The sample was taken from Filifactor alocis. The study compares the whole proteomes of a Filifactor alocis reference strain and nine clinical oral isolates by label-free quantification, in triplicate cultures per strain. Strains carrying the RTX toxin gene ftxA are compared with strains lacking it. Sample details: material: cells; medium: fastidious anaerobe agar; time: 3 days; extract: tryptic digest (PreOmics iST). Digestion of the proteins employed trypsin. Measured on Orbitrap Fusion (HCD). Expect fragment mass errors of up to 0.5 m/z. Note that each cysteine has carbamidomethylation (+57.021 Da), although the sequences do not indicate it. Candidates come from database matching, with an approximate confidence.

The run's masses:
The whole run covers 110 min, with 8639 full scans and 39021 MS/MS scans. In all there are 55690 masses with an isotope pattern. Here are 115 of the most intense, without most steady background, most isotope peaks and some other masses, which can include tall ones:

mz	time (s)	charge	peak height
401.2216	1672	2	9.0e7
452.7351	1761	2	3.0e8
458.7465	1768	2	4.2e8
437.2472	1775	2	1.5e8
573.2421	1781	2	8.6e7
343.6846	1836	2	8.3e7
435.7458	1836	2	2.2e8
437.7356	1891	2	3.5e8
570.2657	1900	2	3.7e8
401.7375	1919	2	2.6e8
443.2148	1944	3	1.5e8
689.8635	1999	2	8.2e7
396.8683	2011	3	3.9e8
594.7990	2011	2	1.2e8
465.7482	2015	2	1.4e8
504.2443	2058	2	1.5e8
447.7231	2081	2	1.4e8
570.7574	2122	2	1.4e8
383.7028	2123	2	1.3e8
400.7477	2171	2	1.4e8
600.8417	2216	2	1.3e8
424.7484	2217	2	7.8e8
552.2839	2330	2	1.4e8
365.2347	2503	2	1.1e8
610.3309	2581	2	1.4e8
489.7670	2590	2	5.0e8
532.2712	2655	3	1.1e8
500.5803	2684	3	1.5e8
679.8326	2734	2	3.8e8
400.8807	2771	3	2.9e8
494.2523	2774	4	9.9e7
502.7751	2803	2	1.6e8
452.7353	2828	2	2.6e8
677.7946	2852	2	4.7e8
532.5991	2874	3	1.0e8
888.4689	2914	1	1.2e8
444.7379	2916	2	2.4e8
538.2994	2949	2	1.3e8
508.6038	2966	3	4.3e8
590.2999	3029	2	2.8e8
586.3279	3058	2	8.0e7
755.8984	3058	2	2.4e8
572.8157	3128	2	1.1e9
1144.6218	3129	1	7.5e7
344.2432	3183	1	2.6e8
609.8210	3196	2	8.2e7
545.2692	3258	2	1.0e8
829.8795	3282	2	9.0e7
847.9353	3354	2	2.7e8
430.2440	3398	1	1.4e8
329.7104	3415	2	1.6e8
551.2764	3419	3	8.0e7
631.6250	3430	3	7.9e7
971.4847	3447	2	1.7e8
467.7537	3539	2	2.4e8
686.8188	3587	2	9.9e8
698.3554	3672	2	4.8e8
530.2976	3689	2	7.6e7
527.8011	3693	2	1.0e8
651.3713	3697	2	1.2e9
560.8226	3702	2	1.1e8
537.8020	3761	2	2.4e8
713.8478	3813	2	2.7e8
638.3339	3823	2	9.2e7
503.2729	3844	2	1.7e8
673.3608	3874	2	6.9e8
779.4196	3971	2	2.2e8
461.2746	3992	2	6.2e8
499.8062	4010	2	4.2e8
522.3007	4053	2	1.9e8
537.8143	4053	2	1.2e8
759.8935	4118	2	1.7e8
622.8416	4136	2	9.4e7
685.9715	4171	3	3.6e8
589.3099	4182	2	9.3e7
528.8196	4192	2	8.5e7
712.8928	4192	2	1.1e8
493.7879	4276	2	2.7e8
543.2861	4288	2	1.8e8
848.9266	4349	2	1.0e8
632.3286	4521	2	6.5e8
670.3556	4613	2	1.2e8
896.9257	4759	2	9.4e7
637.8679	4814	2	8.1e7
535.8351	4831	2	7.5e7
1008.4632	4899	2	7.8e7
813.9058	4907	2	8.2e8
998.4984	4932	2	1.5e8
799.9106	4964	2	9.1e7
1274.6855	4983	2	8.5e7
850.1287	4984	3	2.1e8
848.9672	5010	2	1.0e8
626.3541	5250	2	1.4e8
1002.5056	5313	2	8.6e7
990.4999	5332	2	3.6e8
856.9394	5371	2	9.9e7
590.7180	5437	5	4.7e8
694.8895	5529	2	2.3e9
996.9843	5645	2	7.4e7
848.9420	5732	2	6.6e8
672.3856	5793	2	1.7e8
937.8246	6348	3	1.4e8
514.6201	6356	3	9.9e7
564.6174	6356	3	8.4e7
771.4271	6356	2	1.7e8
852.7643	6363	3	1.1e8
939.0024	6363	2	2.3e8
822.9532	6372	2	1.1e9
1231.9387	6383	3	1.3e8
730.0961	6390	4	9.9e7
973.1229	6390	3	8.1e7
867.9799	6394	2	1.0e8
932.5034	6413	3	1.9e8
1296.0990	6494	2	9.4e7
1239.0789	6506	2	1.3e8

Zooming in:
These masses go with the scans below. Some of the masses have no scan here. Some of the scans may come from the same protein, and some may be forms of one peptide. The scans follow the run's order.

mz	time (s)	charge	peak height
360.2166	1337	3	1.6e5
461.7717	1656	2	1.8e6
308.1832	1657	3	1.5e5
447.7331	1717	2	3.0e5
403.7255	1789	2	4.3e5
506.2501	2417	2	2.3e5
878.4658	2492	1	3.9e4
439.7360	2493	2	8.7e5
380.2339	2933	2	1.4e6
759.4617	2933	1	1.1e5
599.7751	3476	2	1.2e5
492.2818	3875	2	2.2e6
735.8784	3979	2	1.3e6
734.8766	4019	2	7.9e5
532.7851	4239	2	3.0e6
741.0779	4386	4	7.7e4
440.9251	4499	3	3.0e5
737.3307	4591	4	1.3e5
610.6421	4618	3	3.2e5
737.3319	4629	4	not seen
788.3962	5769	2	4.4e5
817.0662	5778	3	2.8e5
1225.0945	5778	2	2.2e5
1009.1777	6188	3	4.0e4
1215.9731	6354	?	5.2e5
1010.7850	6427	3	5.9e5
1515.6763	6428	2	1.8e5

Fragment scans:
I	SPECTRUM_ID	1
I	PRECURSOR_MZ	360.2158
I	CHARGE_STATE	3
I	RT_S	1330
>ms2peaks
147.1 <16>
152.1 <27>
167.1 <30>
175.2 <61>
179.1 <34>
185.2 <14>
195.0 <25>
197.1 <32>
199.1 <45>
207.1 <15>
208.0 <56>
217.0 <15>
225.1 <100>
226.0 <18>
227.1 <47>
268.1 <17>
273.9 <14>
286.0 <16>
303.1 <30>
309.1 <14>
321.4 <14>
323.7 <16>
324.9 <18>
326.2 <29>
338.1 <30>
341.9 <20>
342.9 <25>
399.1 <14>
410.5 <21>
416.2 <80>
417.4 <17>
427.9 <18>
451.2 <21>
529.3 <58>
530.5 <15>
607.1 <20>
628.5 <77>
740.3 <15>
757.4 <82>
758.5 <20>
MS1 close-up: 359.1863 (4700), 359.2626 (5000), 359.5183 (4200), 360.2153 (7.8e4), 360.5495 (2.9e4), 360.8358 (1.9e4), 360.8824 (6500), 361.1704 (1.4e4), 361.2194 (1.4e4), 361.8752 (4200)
Best candidate: SHPEVILKR (very strong, 99%)
Protein: Metallo-beta-lactamase domain protein (HMPREF0389_01405, D6GTG7)
Fragment ions: 175.2 [y1]; 303.1 [y2]; 152.1 [y2^2]; 416.2 [y3]; 529.3 [y4]; 628.5 [y5]; 757.4 [y6]; 427.9 [y7^2]; 225.1 [b2]; 451.2 [b4]; 207.1 [b2-18]; 217.0 [b4-18^2]; 197.1 [a2]; 417.4 [y3 M+1]; 530.5 [y4 M+1]; 758.5 [y6 M+1]

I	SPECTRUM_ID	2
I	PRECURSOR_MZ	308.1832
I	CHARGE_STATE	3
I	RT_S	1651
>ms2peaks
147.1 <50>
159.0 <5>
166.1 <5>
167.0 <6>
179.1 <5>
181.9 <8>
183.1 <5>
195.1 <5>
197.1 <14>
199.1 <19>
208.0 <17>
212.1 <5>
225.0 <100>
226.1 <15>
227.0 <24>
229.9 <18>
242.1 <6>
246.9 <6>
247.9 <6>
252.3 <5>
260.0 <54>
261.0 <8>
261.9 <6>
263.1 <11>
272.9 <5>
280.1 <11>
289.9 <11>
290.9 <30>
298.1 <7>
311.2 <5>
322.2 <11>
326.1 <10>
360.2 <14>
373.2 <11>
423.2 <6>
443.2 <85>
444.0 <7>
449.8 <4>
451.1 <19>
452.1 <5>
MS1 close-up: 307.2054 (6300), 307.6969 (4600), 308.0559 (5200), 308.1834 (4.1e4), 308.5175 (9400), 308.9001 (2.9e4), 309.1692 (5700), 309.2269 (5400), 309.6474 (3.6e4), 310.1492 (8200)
Against scan 1, the neutral mass is about 156.10 Da lighter. The peaks in common include scan 1's b2 and b4. Moved by the same mass: that scan's y2 to 147.1 (y1 here), y3 to 260.0 (y2 here), y4 to 373.2 (y3 here).
Best candidate: SHPEVILK (very strong, 99%)
Protein: Metallo-beta-lactamase domain protein (HMPREF0389_01405, D6GTG7)
Fragment ions: 147.1 [y1]; 260.0 [y2]; 373.2 [y3]; 225.0 [b2]; 322.2 [b3]; 451.1 [b4]; 197.1 [a2]; 452.1 [b4 M+1]

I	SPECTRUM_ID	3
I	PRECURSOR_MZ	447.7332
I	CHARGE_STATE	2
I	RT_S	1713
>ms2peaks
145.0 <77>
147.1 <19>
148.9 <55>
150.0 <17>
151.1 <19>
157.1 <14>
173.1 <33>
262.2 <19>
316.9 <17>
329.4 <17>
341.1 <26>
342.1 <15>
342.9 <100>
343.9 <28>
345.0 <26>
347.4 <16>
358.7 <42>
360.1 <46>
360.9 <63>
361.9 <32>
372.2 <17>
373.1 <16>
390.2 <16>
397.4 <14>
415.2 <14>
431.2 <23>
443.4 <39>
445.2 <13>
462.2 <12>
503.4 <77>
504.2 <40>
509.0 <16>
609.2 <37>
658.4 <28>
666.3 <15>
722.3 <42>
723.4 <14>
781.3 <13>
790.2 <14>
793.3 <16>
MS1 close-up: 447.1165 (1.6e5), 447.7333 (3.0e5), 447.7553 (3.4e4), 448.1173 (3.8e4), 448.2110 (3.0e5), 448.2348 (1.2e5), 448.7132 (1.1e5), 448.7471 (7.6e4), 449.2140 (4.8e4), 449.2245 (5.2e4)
Best candidate: TALM(+15.99)DTVK (very strong, 99%)
Protein: Metallo-beta-lactamase domain protein (HMPREF0389_01405, D6GTG7)
Fragment ions: 147.1 [y1]; 347.4 [y3]; 462.2 [y4]; 609.2 [y5]; 722.3 [y6]; 793.3 [y7]; 397.4 [y7^2]; 173.1 [b2]; 445.2 [y4-17]; 415.2 [b4-18]; 145.0 [a2]; 723.4 [y6 M+1]

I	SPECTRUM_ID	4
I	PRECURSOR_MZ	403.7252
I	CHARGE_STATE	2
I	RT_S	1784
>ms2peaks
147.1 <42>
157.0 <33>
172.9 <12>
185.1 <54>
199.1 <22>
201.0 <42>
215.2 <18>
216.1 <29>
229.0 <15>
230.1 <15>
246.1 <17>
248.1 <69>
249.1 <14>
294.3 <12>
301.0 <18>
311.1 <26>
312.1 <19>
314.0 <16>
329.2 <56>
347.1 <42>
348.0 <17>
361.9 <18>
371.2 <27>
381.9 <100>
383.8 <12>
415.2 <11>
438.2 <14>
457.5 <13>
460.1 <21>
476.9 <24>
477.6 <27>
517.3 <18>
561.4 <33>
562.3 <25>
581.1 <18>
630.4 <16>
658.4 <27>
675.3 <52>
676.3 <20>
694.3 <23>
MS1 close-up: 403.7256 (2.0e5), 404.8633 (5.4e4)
Best candidate: MNTLVTK (very strong, 99%)
Protein: Metallo-beta-lactamase domain protein (HMPREF0389_01405, D6GTG7)
Fragment ions: 147.1 [y1]; 248.1 [y2]; 561.4 [y5]; 675.3 [y6]; 246.1 [b2]; 460.1 [b4]; 229.0 [b2-17]; 347.1 [b3 or y3]; 676.3 [y6 M+1]

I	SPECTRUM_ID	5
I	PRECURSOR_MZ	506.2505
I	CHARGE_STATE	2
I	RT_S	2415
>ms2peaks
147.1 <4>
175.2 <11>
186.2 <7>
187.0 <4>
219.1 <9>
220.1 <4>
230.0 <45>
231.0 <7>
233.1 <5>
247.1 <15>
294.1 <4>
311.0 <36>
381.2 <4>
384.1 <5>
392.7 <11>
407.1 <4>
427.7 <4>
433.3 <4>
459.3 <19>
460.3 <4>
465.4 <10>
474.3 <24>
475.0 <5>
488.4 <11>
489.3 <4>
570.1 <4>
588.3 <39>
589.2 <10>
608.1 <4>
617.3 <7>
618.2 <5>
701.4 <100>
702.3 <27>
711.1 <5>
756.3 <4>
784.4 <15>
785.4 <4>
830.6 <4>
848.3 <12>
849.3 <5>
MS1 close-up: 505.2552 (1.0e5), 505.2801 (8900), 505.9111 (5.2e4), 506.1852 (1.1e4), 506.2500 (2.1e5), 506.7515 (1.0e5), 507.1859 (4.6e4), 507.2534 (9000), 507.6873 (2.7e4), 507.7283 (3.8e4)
Best candidate: YM(+15.99)IENVAR (very strong, 99%)
Protein: Metallo-beta-lactamase domain protein (HMPREF0389_01405, D6GTG7)
Fragment ions: 175.2 [y1]; 459.3 [y4]; 230.0 [y4^2]; 588.3 [y5]; 701.4 [y6]; 848.3 [y7]; 311.0 [b2]; 460.3 [y4 M+1]; 589.2 [y5 M+1]; 702.3 [y6 M+1]; 849.3 [y7 M+1]

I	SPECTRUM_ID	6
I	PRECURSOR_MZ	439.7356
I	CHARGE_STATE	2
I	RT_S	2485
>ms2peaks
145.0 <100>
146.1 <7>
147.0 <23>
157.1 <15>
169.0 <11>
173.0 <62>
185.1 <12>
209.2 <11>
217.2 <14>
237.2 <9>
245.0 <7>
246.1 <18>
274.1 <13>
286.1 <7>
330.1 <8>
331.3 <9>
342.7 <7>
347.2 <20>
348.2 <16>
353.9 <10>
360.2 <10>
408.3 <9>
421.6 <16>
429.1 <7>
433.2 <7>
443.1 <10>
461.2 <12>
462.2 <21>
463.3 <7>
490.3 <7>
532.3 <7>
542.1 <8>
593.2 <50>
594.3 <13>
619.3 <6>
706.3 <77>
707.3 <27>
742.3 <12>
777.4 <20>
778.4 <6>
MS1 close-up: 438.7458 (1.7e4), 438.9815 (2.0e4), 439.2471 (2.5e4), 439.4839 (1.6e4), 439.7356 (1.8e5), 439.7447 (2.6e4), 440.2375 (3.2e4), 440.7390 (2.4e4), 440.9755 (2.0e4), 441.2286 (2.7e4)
Relative to scan 3, this peptide measures about 16.00 Da lighter. Recurring here: scan 3's b2, y1, y3 and y4. Moved by the same mass: that scan's y5 to 593.2, y6 to 706.3, y7 to 777.4.
Best candidate: TALMDTVK (very strong, 99%)
Protein: Metallo-beta-lactamase domain protein (HMPREF0389_01405, D6GTG7)
Fragment ions: 147.0 [y1]; 246.1 [y2]; 347.2 [y3]; 462.2 [y4]; 593.2 [y5]; 706.3 [y6]; 353.9 [y6^2]; 777.4 [y7]; 173.0 [b2]; 286.1 [b3]; 532.3 [b5]; 330.1 [y3-17]; 145.0 [a2]; 463.3 [y4 M+1]; 594.3 [y5 M+1]; 707.3 [y6 M+1]; 778.4 [y7 M+1]

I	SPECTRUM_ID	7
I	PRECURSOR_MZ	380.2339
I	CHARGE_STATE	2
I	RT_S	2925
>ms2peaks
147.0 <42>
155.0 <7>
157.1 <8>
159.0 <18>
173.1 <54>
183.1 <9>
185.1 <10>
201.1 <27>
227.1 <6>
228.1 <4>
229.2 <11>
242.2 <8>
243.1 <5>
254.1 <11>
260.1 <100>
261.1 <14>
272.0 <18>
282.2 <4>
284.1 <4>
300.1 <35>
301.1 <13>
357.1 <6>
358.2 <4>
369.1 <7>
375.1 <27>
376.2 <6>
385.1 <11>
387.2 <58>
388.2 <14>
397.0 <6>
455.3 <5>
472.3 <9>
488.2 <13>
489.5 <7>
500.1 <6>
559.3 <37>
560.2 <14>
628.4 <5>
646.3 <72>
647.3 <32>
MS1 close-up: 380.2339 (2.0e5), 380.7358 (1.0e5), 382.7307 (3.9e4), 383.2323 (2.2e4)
Best candidate: LSALDIK (very strong, 99%)
Protein: Metallo-beta-lactamase domain protein (HMPREF0389_01405, D6GTG7)
Fragment ions: 147.0 [y1]; 260.1 [y2]; 375.1 [y3]; 488.2 [y4]; 559.3 [y5]; 646.3 [y6]; 201.1 [b2]; 272.0 [b3]; 385.1 [b4]; 500.1 [b5]; 242.2 [y2-18]; 628.4 [y6-18]; 183.1 [b2-18]; 254.1 [b3-18]; 173.1 [a2]; 376.2 [y3 M+1]; 560.2 [y5 M+1]; 647.3 [y6 M+1]

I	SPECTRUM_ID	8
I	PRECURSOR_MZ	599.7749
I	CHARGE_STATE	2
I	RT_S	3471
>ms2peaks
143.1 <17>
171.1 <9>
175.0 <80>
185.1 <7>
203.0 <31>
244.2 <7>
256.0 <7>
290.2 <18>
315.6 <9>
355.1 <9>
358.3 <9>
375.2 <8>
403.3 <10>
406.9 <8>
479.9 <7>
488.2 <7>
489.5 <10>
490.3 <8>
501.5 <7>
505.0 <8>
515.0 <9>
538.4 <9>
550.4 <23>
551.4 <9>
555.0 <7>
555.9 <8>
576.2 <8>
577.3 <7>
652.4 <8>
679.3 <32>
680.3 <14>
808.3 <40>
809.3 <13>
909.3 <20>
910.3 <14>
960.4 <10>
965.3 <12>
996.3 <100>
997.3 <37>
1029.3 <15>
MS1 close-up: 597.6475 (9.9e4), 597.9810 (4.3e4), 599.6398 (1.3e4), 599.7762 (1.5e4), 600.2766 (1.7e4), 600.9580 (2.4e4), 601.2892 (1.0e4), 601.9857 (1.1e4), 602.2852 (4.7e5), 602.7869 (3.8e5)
Best candidate: AMSTEEFLDR (very strong, 99%)
Protein: Metallo-beta-lactamase domain protein (HMPREF0389_01405, D6GTG7)
Fragment ions: 403.3 [y3]; 550.4 [y4]; 679.3 [y5]; 808.3 [y6]; 996.3 [y8]; 203.0 [b2]; 185.1 [b2-18]; 175.0 [y1 or a2]; 290.2 [y2 or b3]; 909.3 [y7 or b8]; 551.4 [y4 M+1]; 680.3 [y5 M+1]; 809.3 [y6 M+1]; 997.3 [y8 M+1]

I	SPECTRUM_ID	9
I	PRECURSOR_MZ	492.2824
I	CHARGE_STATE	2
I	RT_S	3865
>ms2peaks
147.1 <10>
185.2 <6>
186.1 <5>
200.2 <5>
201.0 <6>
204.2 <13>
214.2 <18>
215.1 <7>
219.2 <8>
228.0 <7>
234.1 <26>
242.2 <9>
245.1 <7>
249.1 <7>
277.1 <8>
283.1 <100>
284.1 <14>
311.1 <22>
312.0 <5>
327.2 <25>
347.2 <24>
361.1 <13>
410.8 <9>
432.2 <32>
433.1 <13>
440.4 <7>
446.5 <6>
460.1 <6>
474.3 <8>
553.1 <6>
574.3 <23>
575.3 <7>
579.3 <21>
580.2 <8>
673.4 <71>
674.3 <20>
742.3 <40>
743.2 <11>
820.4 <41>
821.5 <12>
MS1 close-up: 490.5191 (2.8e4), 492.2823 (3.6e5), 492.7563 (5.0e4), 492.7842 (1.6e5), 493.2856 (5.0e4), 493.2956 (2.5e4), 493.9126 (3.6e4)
Best candidate: YFVNIISK (very strong, 99%)
Protein: Metallo-beta-lactamase domain protein (HMPREF0389_01405, D6GTG7)
Fragment ions: 147.1 [y1]; 234.1 [y2]; 347.2 [y3]; 574.3 [y5]; 673.4 [y6]; 820.4 [y7]; 410.8 [y7^2]; 311.1 [b2]; 283.1 [a2]; 575.3 [y5 M+1]; 674.3 [y6 M+1]; 821.5 [y7 M+1]

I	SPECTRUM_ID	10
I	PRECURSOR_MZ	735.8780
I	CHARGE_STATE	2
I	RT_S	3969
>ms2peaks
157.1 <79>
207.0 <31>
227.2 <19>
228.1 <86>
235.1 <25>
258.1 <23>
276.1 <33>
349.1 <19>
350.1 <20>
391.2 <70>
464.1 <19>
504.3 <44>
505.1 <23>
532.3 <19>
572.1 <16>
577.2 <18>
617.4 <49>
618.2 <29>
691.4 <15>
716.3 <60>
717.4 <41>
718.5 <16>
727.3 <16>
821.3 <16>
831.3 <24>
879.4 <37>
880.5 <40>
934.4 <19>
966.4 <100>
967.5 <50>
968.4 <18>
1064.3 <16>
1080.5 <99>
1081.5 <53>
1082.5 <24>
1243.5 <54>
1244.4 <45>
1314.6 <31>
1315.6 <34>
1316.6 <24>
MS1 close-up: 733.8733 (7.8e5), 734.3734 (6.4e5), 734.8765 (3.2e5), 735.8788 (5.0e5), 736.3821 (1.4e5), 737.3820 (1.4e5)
Best candidate: GVAYNSYVIIDEK (very strong, 99%)
Protein: Metallo-beta-lactamase domain protein (HMPREF0389_01405, D6GTG7)
Fragment ions: 276.1 [y2]; 504.3 [y4]; 617.4 [y5]; 716.3 [y6]; 879.4 [y7]; 966.4 [y8]; 1080.5 [y9]; 1243.5 [y10]; 1314.6 [y11]; 157.1 [b2]; 228.1 [b3]; 258.1 [y2-18]; 391.2 [b4 or y3]; 1081.5 [y9 M+1]; 1244.4 [y10 M+1]

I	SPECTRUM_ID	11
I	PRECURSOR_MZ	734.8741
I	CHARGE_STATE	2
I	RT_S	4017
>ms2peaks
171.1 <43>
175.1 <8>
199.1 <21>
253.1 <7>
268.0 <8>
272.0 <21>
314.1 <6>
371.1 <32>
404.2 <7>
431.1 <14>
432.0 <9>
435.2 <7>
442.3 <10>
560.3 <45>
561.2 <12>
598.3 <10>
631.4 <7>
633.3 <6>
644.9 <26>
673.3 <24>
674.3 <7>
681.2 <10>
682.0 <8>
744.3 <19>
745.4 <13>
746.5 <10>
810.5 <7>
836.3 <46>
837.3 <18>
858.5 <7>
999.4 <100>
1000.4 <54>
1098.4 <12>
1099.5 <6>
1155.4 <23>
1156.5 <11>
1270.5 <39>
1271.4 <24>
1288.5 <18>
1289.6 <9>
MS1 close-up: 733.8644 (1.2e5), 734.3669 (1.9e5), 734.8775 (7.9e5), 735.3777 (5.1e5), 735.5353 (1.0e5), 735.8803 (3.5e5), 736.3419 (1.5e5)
Best candidate: VVDGVYYIGVNDR (very strong, 99%)
Protein: Metallo-beta-lactamase domain protein (HMPREF0389_01405, D6GTG7)
Fragment ions: 175.1 [y1]; 404.2 [y3]; 560.3 [y5]; 673.3 [y6]; 836.3 [y7]; 999.4 [y8]; 1098.4 [y9]; 1155.4 [y10]; 1270.5 [y11]; 199.1 [b2]; 314.1 [b3]; 371.1 [b4]; 633.3 [b6]; 272.0 [y2-18]; 171.1 [a2]; 442.3 [a5]; 561.2 [y5 M+1]; 674.3 [y6 M+1]; 837.3 [y7 M+1]; 1000.4 [y8 M+1]; 1099.5 [y9 M+1]; 1156.5 [y10 M+1]; 1271.4 [y11 M+1]

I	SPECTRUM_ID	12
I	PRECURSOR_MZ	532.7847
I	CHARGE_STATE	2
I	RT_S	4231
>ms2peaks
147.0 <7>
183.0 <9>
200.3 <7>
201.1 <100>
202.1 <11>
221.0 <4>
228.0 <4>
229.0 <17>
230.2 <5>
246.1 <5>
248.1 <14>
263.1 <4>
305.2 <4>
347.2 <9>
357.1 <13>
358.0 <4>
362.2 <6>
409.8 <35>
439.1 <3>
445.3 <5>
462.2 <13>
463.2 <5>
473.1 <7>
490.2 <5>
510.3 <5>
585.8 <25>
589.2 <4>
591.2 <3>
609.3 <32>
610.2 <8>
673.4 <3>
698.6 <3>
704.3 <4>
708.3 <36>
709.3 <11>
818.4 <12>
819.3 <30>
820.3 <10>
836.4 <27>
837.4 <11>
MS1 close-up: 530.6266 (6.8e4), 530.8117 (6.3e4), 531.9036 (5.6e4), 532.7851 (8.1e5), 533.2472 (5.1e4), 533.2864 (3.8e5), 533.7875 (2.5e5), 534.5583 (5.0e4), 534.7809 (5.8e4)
Best candidate: DIQVFDVTK (very strong, 98%)
Protein: Metallo-beta-lactamase domain protein (HMPREF0389_01405, D6GTG7)
Fragment ions: 147.0 [y1]; 248.1 [y2]; 347.2 [y3]; 462.2 [y4]; 609.3 [y5]; 305.2 [y5^2]; 708.3 [y6]; 836.4 [y7]; 229.0 [b2]; 357.1 [b3]; 591.2 [y5-18]; 818.4 [y7-18]; 819.3 [y7-17]; 409.8 [y7-18^2]; 439.1 [b4-17]; 201.1 [a2]; 358.0 [b3 M+1]; 463.2 [y4 M+1]; 610.2 [y5 M+1]; 709.3 [y6 M+1]; 820.3 [y7-17 M+1]; 837.4 [y7 M+1]

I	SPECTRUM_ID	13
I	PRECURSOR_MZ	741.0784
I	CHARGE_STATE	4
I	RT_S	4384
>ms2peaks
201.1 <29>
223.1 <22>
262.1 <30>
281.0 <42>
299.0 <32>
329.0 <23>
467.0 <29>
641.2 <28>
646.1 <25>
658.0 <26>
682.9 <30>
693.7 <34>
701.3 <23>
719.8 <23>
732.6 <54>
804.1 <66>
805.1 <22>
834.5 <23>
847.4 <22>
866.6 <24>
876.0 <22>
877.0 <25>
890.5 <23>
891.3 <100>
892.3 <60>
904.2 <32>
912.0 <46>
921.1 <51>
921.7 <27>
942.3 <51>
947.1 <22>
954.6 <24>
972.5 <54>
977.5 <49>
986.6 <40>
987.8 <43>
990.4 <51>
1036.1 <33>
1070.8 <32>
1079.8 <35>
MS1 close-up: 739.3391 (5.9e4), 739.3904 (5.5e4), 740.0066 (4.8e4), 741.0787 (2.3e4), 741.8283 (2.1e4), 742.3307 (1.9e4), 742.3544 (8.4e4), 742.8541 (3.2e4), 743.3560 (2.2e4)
Best candidate: SLQFHM(+15.99)TPM(+15.99)VHWPESMVSYESYDK (weak, 55%) or SLQFHMTPM(+15.99)VHWPESM(+15.99)VSYESYDK (very weak, 15%) or SLQFHM(+15.99)TPMVHWPESM(+15.99)VSYESYDK (very weak, 15%)
Protein: Metallo-beta-lactamase domain protein (HMPREF0389_01405, D6GTG7)
Fragment ions, taking the likeliest candidate: 262.1 [y2]; 641.2 [y5]; 891.3 [y7]; 990.4 [y8]; 701.3 [y17^3]; 201.1 [b2]; 329.0 [b3]; 986.6 [b16^2]; 658.0 [b16^3]; 1036.1 [b17^2]; 1079.8 [b18^2]; 912.0 [b15-18^2]; 977.5 [b16-18^2]; 921.1 [b15^2 or y22^3]; 892.3 [y7 M+1]

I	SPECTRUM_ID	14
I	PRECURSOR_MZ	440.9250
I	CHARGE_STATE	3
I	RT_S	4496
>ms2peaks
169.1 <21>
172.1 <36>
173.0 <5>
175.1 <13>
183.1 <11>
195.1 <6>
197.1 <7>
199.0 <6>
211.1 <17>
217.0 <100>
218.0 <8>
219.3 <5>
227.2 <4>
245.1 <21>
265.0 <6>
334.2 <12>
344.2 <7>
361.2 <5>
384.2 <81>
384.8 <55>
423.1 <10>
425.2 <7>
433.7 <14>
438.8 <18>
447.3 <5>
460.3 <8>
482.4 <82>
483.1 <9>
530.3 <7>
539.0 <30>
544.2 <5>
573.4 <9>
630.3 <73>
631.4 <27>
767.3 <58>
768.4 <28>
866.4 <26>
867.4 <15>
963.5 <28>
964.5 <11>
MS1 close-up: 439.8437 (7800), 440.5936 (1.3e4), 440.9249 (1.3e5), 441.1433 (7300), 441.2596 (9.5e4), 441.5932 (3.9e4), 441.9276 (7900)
Best candidate: MILPVHGLVWR (very strong, 99%)
Protein: Metallo-beta-lactamase domain protein (HMPREF0389_01405, D6GTG7)
Fragment ions: 175.1 [y1]; 361.2 [y2]; 460.3 [y3]; 573.4 [y4]; 630.3 [y5]; 767.3 [y6]; 384.2 [y6^2]; 866.4 [y7]; 433.7 [y7^2]; 963.5 [y8]; 482.4 [y8^2]; 539.0 [y9^2]; 245.1 [b2]; 344.2 [y2-17]; 227.2 [b2-18]; 217.0 [a2]; 631.4 [y5 M+1]; 768.4 [y6 M+1]; 867.4 [y7 M+1]; 964.5 [y8 M+1]

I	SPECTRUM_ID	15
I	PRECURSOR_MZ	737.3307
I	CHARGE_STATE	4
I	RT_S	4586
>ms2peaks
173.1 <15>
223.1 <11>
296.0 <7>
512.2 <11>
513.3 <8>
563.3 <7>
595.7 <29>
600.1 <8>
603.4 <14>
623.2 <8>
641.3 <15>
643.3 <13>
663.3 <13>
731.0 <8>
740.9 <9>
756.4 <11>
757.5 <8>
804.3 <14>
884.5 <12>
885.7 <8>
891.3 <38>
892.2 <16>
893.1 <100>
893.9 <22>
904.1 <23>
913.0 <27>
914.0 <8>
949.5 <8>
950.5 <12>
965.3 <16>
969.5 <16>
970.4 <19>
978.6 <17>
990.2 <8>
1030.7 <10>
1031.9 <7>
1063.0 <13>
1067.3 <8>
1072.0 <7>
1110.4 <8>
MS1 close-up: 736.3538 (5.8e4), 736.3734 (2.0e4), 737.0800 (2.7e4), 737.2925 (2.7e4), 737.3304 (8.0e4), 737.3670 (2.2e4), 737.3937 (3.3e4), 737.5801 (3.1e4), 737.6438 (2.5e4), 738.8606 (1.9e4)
Best candidate: SLQFHMTPM(+15.99)VHWPESMVSYESYDK isolated at M+1 (weak, 45%) or SLQFHM(+15.99)TPMVHWPESMVSYESYDK isolated at M+1 (weak, 40%)
Protein: Metallo-beta-lactamase domain protein (HMPREF0389_01405, D6GTG7)
Fragment ions, taking the likeliest candidate: 512.2 [y4]; 641.3 [y5]; 804.3 [y6]; 891.3 [y7]; 990.2 [y8]; 663.3 [b11^2]; 756.4 [b12^2]; 913.0 [b15^2]; 978.6 [b16^2]; 623.2 [y5-18]; 904.1 [b15-18^2]; 969.5 [b16-18^2]; 173.1 [a2]; 1063.0 [b18-17^2 or b18-18^2]; 892.2 [y7 M+1]

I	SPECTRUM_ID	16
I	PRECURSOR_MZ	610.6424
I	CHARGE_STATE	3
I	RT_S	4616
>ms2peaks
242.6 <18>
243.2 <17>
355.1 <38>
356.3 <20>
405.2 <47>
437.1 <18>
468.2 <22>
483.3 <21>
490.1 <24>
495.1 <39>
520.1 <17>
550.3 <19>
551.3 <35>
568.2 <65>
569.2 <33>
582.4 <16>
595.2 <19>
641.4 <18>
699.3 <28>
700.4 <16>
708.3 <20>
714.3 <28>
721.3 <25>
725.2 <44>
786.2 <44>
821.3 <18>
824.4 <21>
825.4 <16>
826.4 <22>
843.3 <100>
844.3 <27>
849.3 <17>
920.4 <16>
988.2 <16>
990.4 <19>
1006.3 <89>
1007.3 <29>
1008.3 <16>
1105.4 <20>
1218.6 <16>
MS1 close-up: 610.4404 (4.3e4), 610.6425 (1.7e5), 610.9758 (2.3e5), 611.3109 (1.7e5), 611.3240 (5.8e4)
Best candidate: LENGVVLVYGSMYGNSK (very strong, 99%)
Protein: Metallo-beta-lactamase domain protein (HMPREF0389_01405, D6GTG7)
Fragment ions: 405.2 [y4]; 568.2 [y5]; 699.3 [y6]; 786.2 [y7]; 843.3 [y8]; 1006.3 [y9]; 1105.4 [y10]; 1218.6 [y11]; 725.2 [b7]; 824.4 [b8]; 550.3 [y5-18]; 595.2 [b6-17]; 708.3 [b7-17]; 700.4 [y6 M+1]; 844.3 [y8 M+1]; 1007.3 [y9 M+1]

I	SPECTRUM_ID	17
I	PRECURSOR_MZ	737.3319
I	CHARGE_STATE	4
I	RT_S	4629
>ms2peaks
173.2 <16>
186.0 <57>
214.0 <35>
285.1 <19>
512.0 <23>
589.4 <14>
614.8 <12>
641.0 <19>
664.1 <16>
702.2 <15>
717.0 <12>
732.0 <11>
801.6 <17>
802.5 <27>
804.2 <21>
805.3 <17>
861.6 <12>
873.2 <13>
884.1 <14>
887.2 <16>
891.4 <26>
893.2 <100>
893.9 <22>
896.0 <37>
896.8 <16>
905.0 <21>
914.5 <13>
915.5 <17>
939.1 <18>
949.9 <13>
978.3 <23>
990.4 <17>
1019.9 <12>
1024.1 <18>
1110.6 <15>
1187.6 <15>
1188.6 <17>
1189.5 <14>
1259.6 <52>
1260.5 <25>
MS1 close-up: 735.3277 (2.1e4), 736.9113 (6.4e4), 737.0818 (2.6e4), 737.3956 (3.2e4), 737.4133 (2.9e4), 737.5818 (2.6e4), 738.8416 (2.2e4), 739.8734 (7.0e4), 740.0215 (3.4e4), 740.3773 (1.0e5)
Best candidate: SLQFHM(+15.99)TPMVHWPESMVSYESYDK isolated at M+1 (weak, 45%) or SLQFHMTPMVHWPESM(+15.99)VSYESYDK isolated at M+1 (very weak, 30%) or SLQFHMTPM(+15.99)VHWPESMVSYESYDK isolated at M+1 (very weak, 10%)
Protein: Metallo-beta-lactamase domain protein (HMPREF0389_01405, D6GTG7)
Fragment ions, taking the likeliest candidate: 512.0 [y4]; 641.0 [y5]; 804.2 [y6]; 891.4 [y7]; 990.4 [y8]; 1188.6 [b10]; 978.3 [b16^2]; 173.2 [a2]; 873.2 [y21^3 or y7-18]; 1189.5 [b10 M+1]

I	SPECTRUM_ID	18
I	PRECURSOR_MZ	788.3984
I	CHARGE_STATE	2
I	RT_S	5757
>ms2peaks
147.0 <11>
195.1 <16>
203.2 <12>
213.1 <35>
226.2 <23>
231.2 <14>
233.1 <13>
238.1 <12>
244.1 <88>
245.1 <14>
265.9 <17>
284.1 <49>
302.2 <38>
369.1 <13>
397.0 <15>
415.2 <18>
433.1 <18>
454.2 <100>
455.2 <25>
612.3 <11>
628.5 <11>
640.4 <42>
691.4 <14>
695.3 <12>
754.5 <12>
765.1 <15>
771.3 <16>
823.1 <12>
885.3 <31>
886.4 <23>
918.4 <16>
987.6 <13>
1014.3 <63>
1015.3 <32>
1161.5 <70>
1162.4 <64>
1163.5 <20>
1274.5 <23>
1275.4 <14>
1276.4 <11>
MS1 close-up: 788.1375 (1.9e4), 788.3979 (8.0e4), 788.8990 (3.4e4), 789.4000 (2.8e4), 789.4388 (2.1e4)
Best candidate: ETALFENMWPLPK (very strong, 99%)
Protein: Metallo-beta-lactamase domain protein (HMPREF0389_01405, D6GTG7)
Fragment ions: 147.0 [y1]; 244.1 [y2]; 454.2 [y4]; 640.4 [y5]; 771.3 [y6]; 885.3 [y7]; 1014.3 [y8]; 1161.5 [y9]; 1274.5 [y10]; 231.2 [b2]; 302.2 [b3]; 415.2 [b4]; 691.4 [b6]; 226.2 [y2-18]; 213.1 [b2-18]; 284.1 [b3-18]; 397.0 [b4-18]; 918.4 [b8-18]; 203.2 [a2]; 455.2 [y4 M+1]; 1015.3 [y8 M+1]; 1162.4 [y9 M+1]; 1275.4 [y10 M+1]

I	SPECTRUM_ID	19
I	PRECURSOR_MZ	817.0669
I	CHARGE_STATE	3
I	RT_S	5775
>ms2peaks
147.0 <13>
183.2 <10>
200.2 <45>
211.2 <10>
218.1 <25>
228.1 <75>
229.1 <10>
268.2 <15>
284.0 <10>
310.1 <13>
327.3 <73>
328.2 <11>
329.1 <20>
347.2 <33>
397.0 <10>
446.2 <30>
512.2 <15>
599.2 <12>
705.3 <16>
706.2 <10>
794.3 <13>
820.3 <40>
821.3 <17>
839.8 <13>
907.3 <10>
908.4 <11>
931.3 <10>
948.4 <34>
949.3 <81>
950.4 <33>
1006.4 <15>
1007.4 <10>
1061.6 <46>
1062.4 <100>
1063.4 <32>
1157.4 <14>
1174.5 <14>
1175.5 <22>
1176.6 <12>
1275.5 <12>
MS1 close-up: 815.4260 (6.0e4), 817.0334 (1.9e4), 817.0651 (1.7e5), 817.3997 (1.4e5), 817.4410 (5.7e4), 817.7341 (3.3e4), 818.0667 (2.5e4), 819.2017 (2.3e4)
Best candidate: NLVPLGEDSGYELLEDCVVEAK (very strong, 99%)
Protein: Metallo-beta-lactamase domain protein (HMPREF0389_01405, D6GTG7)
Fragment ions: 147.0 [y1]; 218.1 [y2]; 347.2 [y3]; 446.2 [y4]; 705.3 [y6]; 820.3 [y7]; 949.3 [y8]; 1062.4 [y9]; 1175.5 [y10]; 228.1 [b2]; 327.3 [b3]; 329.1 [y3-18]; 931.3 [y8-18]; 1157.4 [y10-18]; 310.1 [b3-17]; 908.4 [b9-17]; 200.2 [a2 or y2-18]; 821.3 [y7 M+1]; 950.4 [y8 M+1]; 1063.4 [y9 M+1]; 1176.6 [y10 M+1]

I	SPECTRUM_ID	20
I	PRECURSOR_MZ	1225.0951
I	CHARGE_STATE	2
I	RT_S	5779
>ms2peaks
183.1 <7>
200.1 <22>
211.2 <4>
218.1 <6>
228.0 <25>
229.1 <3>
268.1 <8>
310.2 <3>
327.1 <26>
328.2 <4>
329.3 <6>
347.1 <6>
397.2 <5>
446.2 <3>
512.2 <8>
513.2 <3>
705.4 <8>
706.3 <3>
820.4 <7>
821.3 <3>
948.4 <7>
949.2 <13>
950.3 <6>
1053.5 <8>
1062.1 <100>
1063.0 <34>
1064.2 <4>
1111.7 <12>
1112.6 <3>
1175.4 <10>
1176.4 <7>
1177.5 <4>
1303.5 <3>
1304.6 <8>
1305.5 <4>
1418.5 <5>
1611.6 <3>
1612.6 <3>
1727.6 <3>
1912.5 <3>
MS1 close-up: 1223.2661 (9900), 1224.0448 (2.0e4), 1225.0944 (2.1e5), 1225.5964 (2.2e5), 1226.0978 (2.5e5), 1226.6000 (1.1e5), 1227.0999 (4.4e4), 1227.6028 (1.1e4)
Same neutral mass as scan 19, in a different charge state and at about the same time. Shared peaks include scan 19's b2, b3, y2, y3, y4, y8 and y10.
Best candidate: NLVPLGEDSGYELLEDCVVEAK (very strong, 99%)
Protein: Metallo-beta-lactamase domain protein (HMPREF0389_01405, D6GTG7)
Fragment ions: 218.1 [y2]; 347.1 [y3]; 446.2 [y4]; 949.2 [y8]; 1175.4 [y10]; 1304.6 [y11]; 1062.1 [y19^2]; 1111.7 [y20^2]; 228.0 [b2]; 327.1 [b3]; 329.3 [y3-18]; 211.2 [b2-17]; 310.2 [b3-17]; 1727.6 [b16-17]; 200.1 [a2 or y2-18]; 705.4 [y6 or b7-18]; 1053.5 [y19-18^2 or y19-17^2]; 950.3 [y8 M+1]; 1176.4 [y10 M+1]; 1305.5 [y11 M+1]

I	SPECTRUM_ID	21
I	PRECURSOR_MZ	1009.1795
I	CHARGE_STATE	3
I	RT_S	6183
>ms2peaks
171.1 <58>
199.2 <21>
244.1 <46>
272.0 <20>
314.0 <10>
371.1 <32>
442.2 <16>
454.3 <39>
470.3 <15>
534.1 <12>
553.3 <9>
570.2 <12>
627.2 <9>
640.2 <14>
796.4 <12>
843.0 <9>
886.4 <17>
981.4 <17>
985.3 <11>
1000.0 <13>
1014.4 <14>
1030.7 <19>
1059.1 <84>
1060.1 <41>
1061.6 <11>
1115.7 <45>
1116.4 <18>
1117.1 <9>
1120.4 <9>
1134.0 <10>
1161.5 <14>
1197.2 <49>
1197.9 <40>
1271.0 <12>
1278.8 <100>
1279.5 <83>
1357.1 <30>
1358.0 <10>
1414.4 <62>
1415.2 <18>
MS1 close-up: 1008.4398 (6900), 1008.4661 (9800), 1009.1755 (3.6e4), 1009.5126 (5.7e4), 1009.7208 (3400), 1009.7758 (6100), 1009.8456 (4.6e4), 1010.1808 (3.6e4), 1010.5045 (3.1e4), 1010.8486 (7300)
Compared with scan 18, this peptide measures about 1449.73 Da heavier. Recurring here: scan 18's y2, y4, y5, y8 and y9.
Best candidate: VVDGVYYIGVNDRETALFENMWPLPK (very strong, 99%)
Protein: Metallo-beta-lactamase domain protein (HMPREF0389_01405, D6GTG7)
Fragment ions: 244.1 [y2]; 454.3 [y4]; 640.2 [y5]; 1014.4 [y8]; 1161.5 [y9]; 981.4 [y16^2]; 1030.7 [y17^2]; 1059.1 [y18^2]; 1115.7 [y19^2]; 1197.2 [y20^2]; 1278.8 [y21^2]; 1357.1 [y23^2]; 1414.4 [y24^2]; 199.2 [b2]; 314.0 [b3]; 371.1 [b4]; 470.3 [b5]; 796.4 [b7]; 171.1 [a2]; 442.2 [a5]

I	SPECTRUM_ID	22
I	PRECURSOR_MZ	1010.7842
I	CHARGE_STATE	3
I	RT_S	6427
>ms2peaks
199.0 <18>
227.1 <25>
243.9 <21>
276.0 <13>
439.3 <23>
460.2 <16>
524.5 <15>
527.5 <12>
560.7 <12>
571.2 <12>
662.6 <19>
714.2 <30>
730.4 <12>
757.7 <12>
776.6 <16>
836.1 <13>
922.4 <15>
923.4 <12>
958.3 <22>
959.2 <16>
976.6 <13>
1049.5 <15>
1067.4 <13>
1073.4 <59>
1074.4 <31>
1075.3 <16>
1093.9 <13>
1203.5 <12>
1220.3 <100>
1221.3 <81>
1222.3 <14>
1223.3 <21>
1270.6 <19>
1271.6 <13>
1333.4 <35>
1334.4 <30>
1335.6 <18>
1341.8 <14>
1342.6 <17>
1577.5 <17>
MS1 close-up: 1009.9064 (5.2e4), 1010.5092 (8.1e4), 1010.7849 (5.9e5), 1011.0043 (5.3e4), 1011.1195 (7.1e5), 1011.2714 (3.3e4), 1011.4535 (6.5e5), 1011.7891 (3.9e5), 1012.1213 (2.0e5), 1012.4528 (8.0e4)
Best candidate: ILFSQDAFGSFGALDGAIFDDECDYEK (strong, 90%)
Protein: Metallo-beta-lactamase domain protein (HMPREF0389_01405, D6GTG7)
Fragment ions: 276.0 [y2]; 439.3 [y3]; 714.2 [y5]; 958.3 [y7]; 1073.4 [y8]; 1220.3 [y9]; 1333.4 [y10]; 227.1 [b2]; 922.4 [b8]; 1270.6 [b12]; 571.2 [b5-18]; 776.6 [b15-18^2]; 199.0 [a2]; 959.2 [y7 M+1]; 1074.4 [y8 M+1]; 1221.3 [y9 M+1]; 1271.6 [b12 M+1]; 1334.4 [y10 M+1]

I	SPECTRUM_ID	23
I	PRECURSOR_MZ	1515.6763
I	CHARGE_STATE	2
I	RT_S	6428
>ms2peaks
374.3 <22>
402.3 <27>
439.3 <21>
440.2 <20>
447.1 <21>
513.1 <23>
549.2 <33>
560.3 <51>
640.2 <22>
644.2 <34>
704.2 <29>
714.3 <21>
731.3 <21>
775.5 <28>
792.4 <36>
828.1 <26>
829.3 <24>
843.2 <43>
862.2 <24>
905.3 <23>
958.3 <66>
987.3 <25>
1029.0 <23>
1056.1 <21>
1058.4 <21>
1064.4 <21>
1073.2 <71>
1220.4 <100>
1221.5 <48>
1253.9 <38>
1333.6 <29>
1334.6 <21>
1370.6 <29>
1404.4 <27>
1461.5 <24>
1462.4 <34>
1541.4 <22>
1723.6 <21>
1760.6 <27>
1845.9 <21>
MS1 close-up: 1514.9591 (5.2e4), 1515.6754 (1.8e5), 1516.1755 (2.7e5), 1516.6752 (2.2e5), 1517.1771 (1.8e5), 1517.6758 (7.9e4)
Same neutral mass as scan 22, at another charge and at about the same time. The peaks in common include that scan's y3, y5, y7, y8, y9 and y10.
Best candidate: ILFSQDAFGSFGALDGAIFDDECDYEK (very strong, 99%)
Protein: Metallo-beta-lactamase domain protein (HMPREF0389_01405, D6GTG7)
Fragment ions: 439.3 [y3]; 714.3 [y5]; 843.2 [y6]; 958.3 [y7]; 1073.2 [y8]; 1220.4 [y9]; 1333.6 [y10]; 1404.4 [y11]; 1461.5 [y12]; 1760.6 [y15]; 374.3 [b3]; 704.2 [b6]; 775.5 [b7]; 1056.1 [y8-17]; 905.3 [b8-17]; 1221.5 [y9 M+1]; 1334.6 [y10 M+1]

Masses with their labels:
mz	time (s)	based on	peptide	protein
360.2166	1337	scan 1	SHPEVILKR	Metallo-beta-lactamase domain protein (D6GTG7)
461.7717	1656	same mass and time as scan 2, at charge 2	SHPEVILK	Metallo-beta-lactamase domain protein (D6GTG7)
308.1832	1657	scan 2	SHPEVILK	Metallo-beta-lactamase domain protein (D6GTG7)
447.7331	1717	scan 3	TALM(+15.99)DTVK	Metallo-beta-lactamase domain protein (D6GTG7)
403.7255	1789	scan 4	MNTLVTK	Metallo-beta-lactamase domain protein (D6GTG7)
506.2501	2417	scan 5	YM(+15.99)IENVAR	Metallo-beta-lactamase domain protein (D6GTG7)
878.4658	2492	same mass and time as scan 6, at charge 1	TALMDTVK	Metallo-beta-lactamase domain protein (D6GTG7)
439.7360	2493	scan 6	TALMDTVK	Metallo-beta-lactamase domain protein (D6GTG7)
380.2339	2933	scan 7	LSALDIK	Metallo-beta-lactamase domain protein (D6GTG7)
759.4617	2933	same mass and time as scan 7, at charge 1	LSALDIK	Metallo-beta-lactamase domain protein (D6GTG7)
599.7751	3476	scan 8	AMSTEEFLDR	Metallo-beta-lactamase domain protein (D6GTG7)
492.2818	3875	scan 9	YFVNIISK	Metallo-beta-lactamase domain protein (D6GTG7)
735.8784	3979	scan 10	GVAYNSYVIIDEK	Metallo-beta-lactamase domain protein (D6GTG7)
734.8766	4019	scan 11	VVDGVYYIGVNDR	Metallo-beta-lactamase domain protein (D6GTG7)
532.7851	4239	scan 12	DIQVFDVTK	Metallo-beta-lactamase domain protein (D6GTG7)
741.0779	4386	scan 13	SLQFHM(+15.99)TPM(+15.99)VHWPESMVSYESYDK (site uncertain)	Metallo-beta-lactamase domain protein (D6GTG7)
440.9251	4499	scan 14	MILPVHGLVWR	Metallo-beta-lactamase domain protein (D6GTG7)
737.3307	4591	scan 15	SLQFHMTPM(+15.99)VHWPESMVSYESYDK isolated at M+1 (site uncertain)	Metallo-beta-lactamase domain protein (D6GTG7)
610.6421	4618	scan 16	LENGVVLVYGSMYGNSK	Metallo-beta-lactamase domain protein (D6GTG7)
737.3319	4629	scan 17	SLQFHM(+15.99)TPMVHWPESMVSYESYDK isolated at M+1 (site uncertain)	Metallo-beta-lactamase domain protein (D6GTG7)
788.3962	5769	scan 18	ETALFENMWPLPK	Metallo-beta-lactamase domain protein (D6GTG7)
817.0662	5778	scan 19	NLVPLGEDSGYELLEDCVVEAK	Metallo-beta-lactamase domain protein (D6GTG7)
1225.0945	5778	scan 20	NLVPLGEDSGYELLEDCVVEAK	Metallo-beta-lactamase domain protein (D6GTG7)
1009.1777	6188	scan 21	VVDGVYYIGVNDRETALFENMWPLPK	Metallo-beta-lactamase domain protein (D6GTG7)
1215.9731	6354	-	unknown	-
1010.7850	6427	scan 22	ILFSQDAFGSFGALDGAIFDDECDYEK	Metallo-beta-lactamase domain protein (D6GTG7)
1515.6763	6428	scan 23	ILFSQDAFGSFGALDGAIFDDECDYEK	Metallo-beta-lactamase domain protein (D6GTG7)

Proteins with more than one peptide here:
- Scans 1, 2, 3, 4, 5, 6, 7, 8, 9, 10, 11, 12, 13, 14, 15, 16, 17, 18, 19, 20, 21, 22 and 23: 18 peptides of Metallo-beta-lactamase domain protein (HMPREF0389_01405, D6GTG7). These scans cover residues 1-64, 138-188, 196-203, 215-241, 250-274, 283-291 and 354-375 of its 400 residues.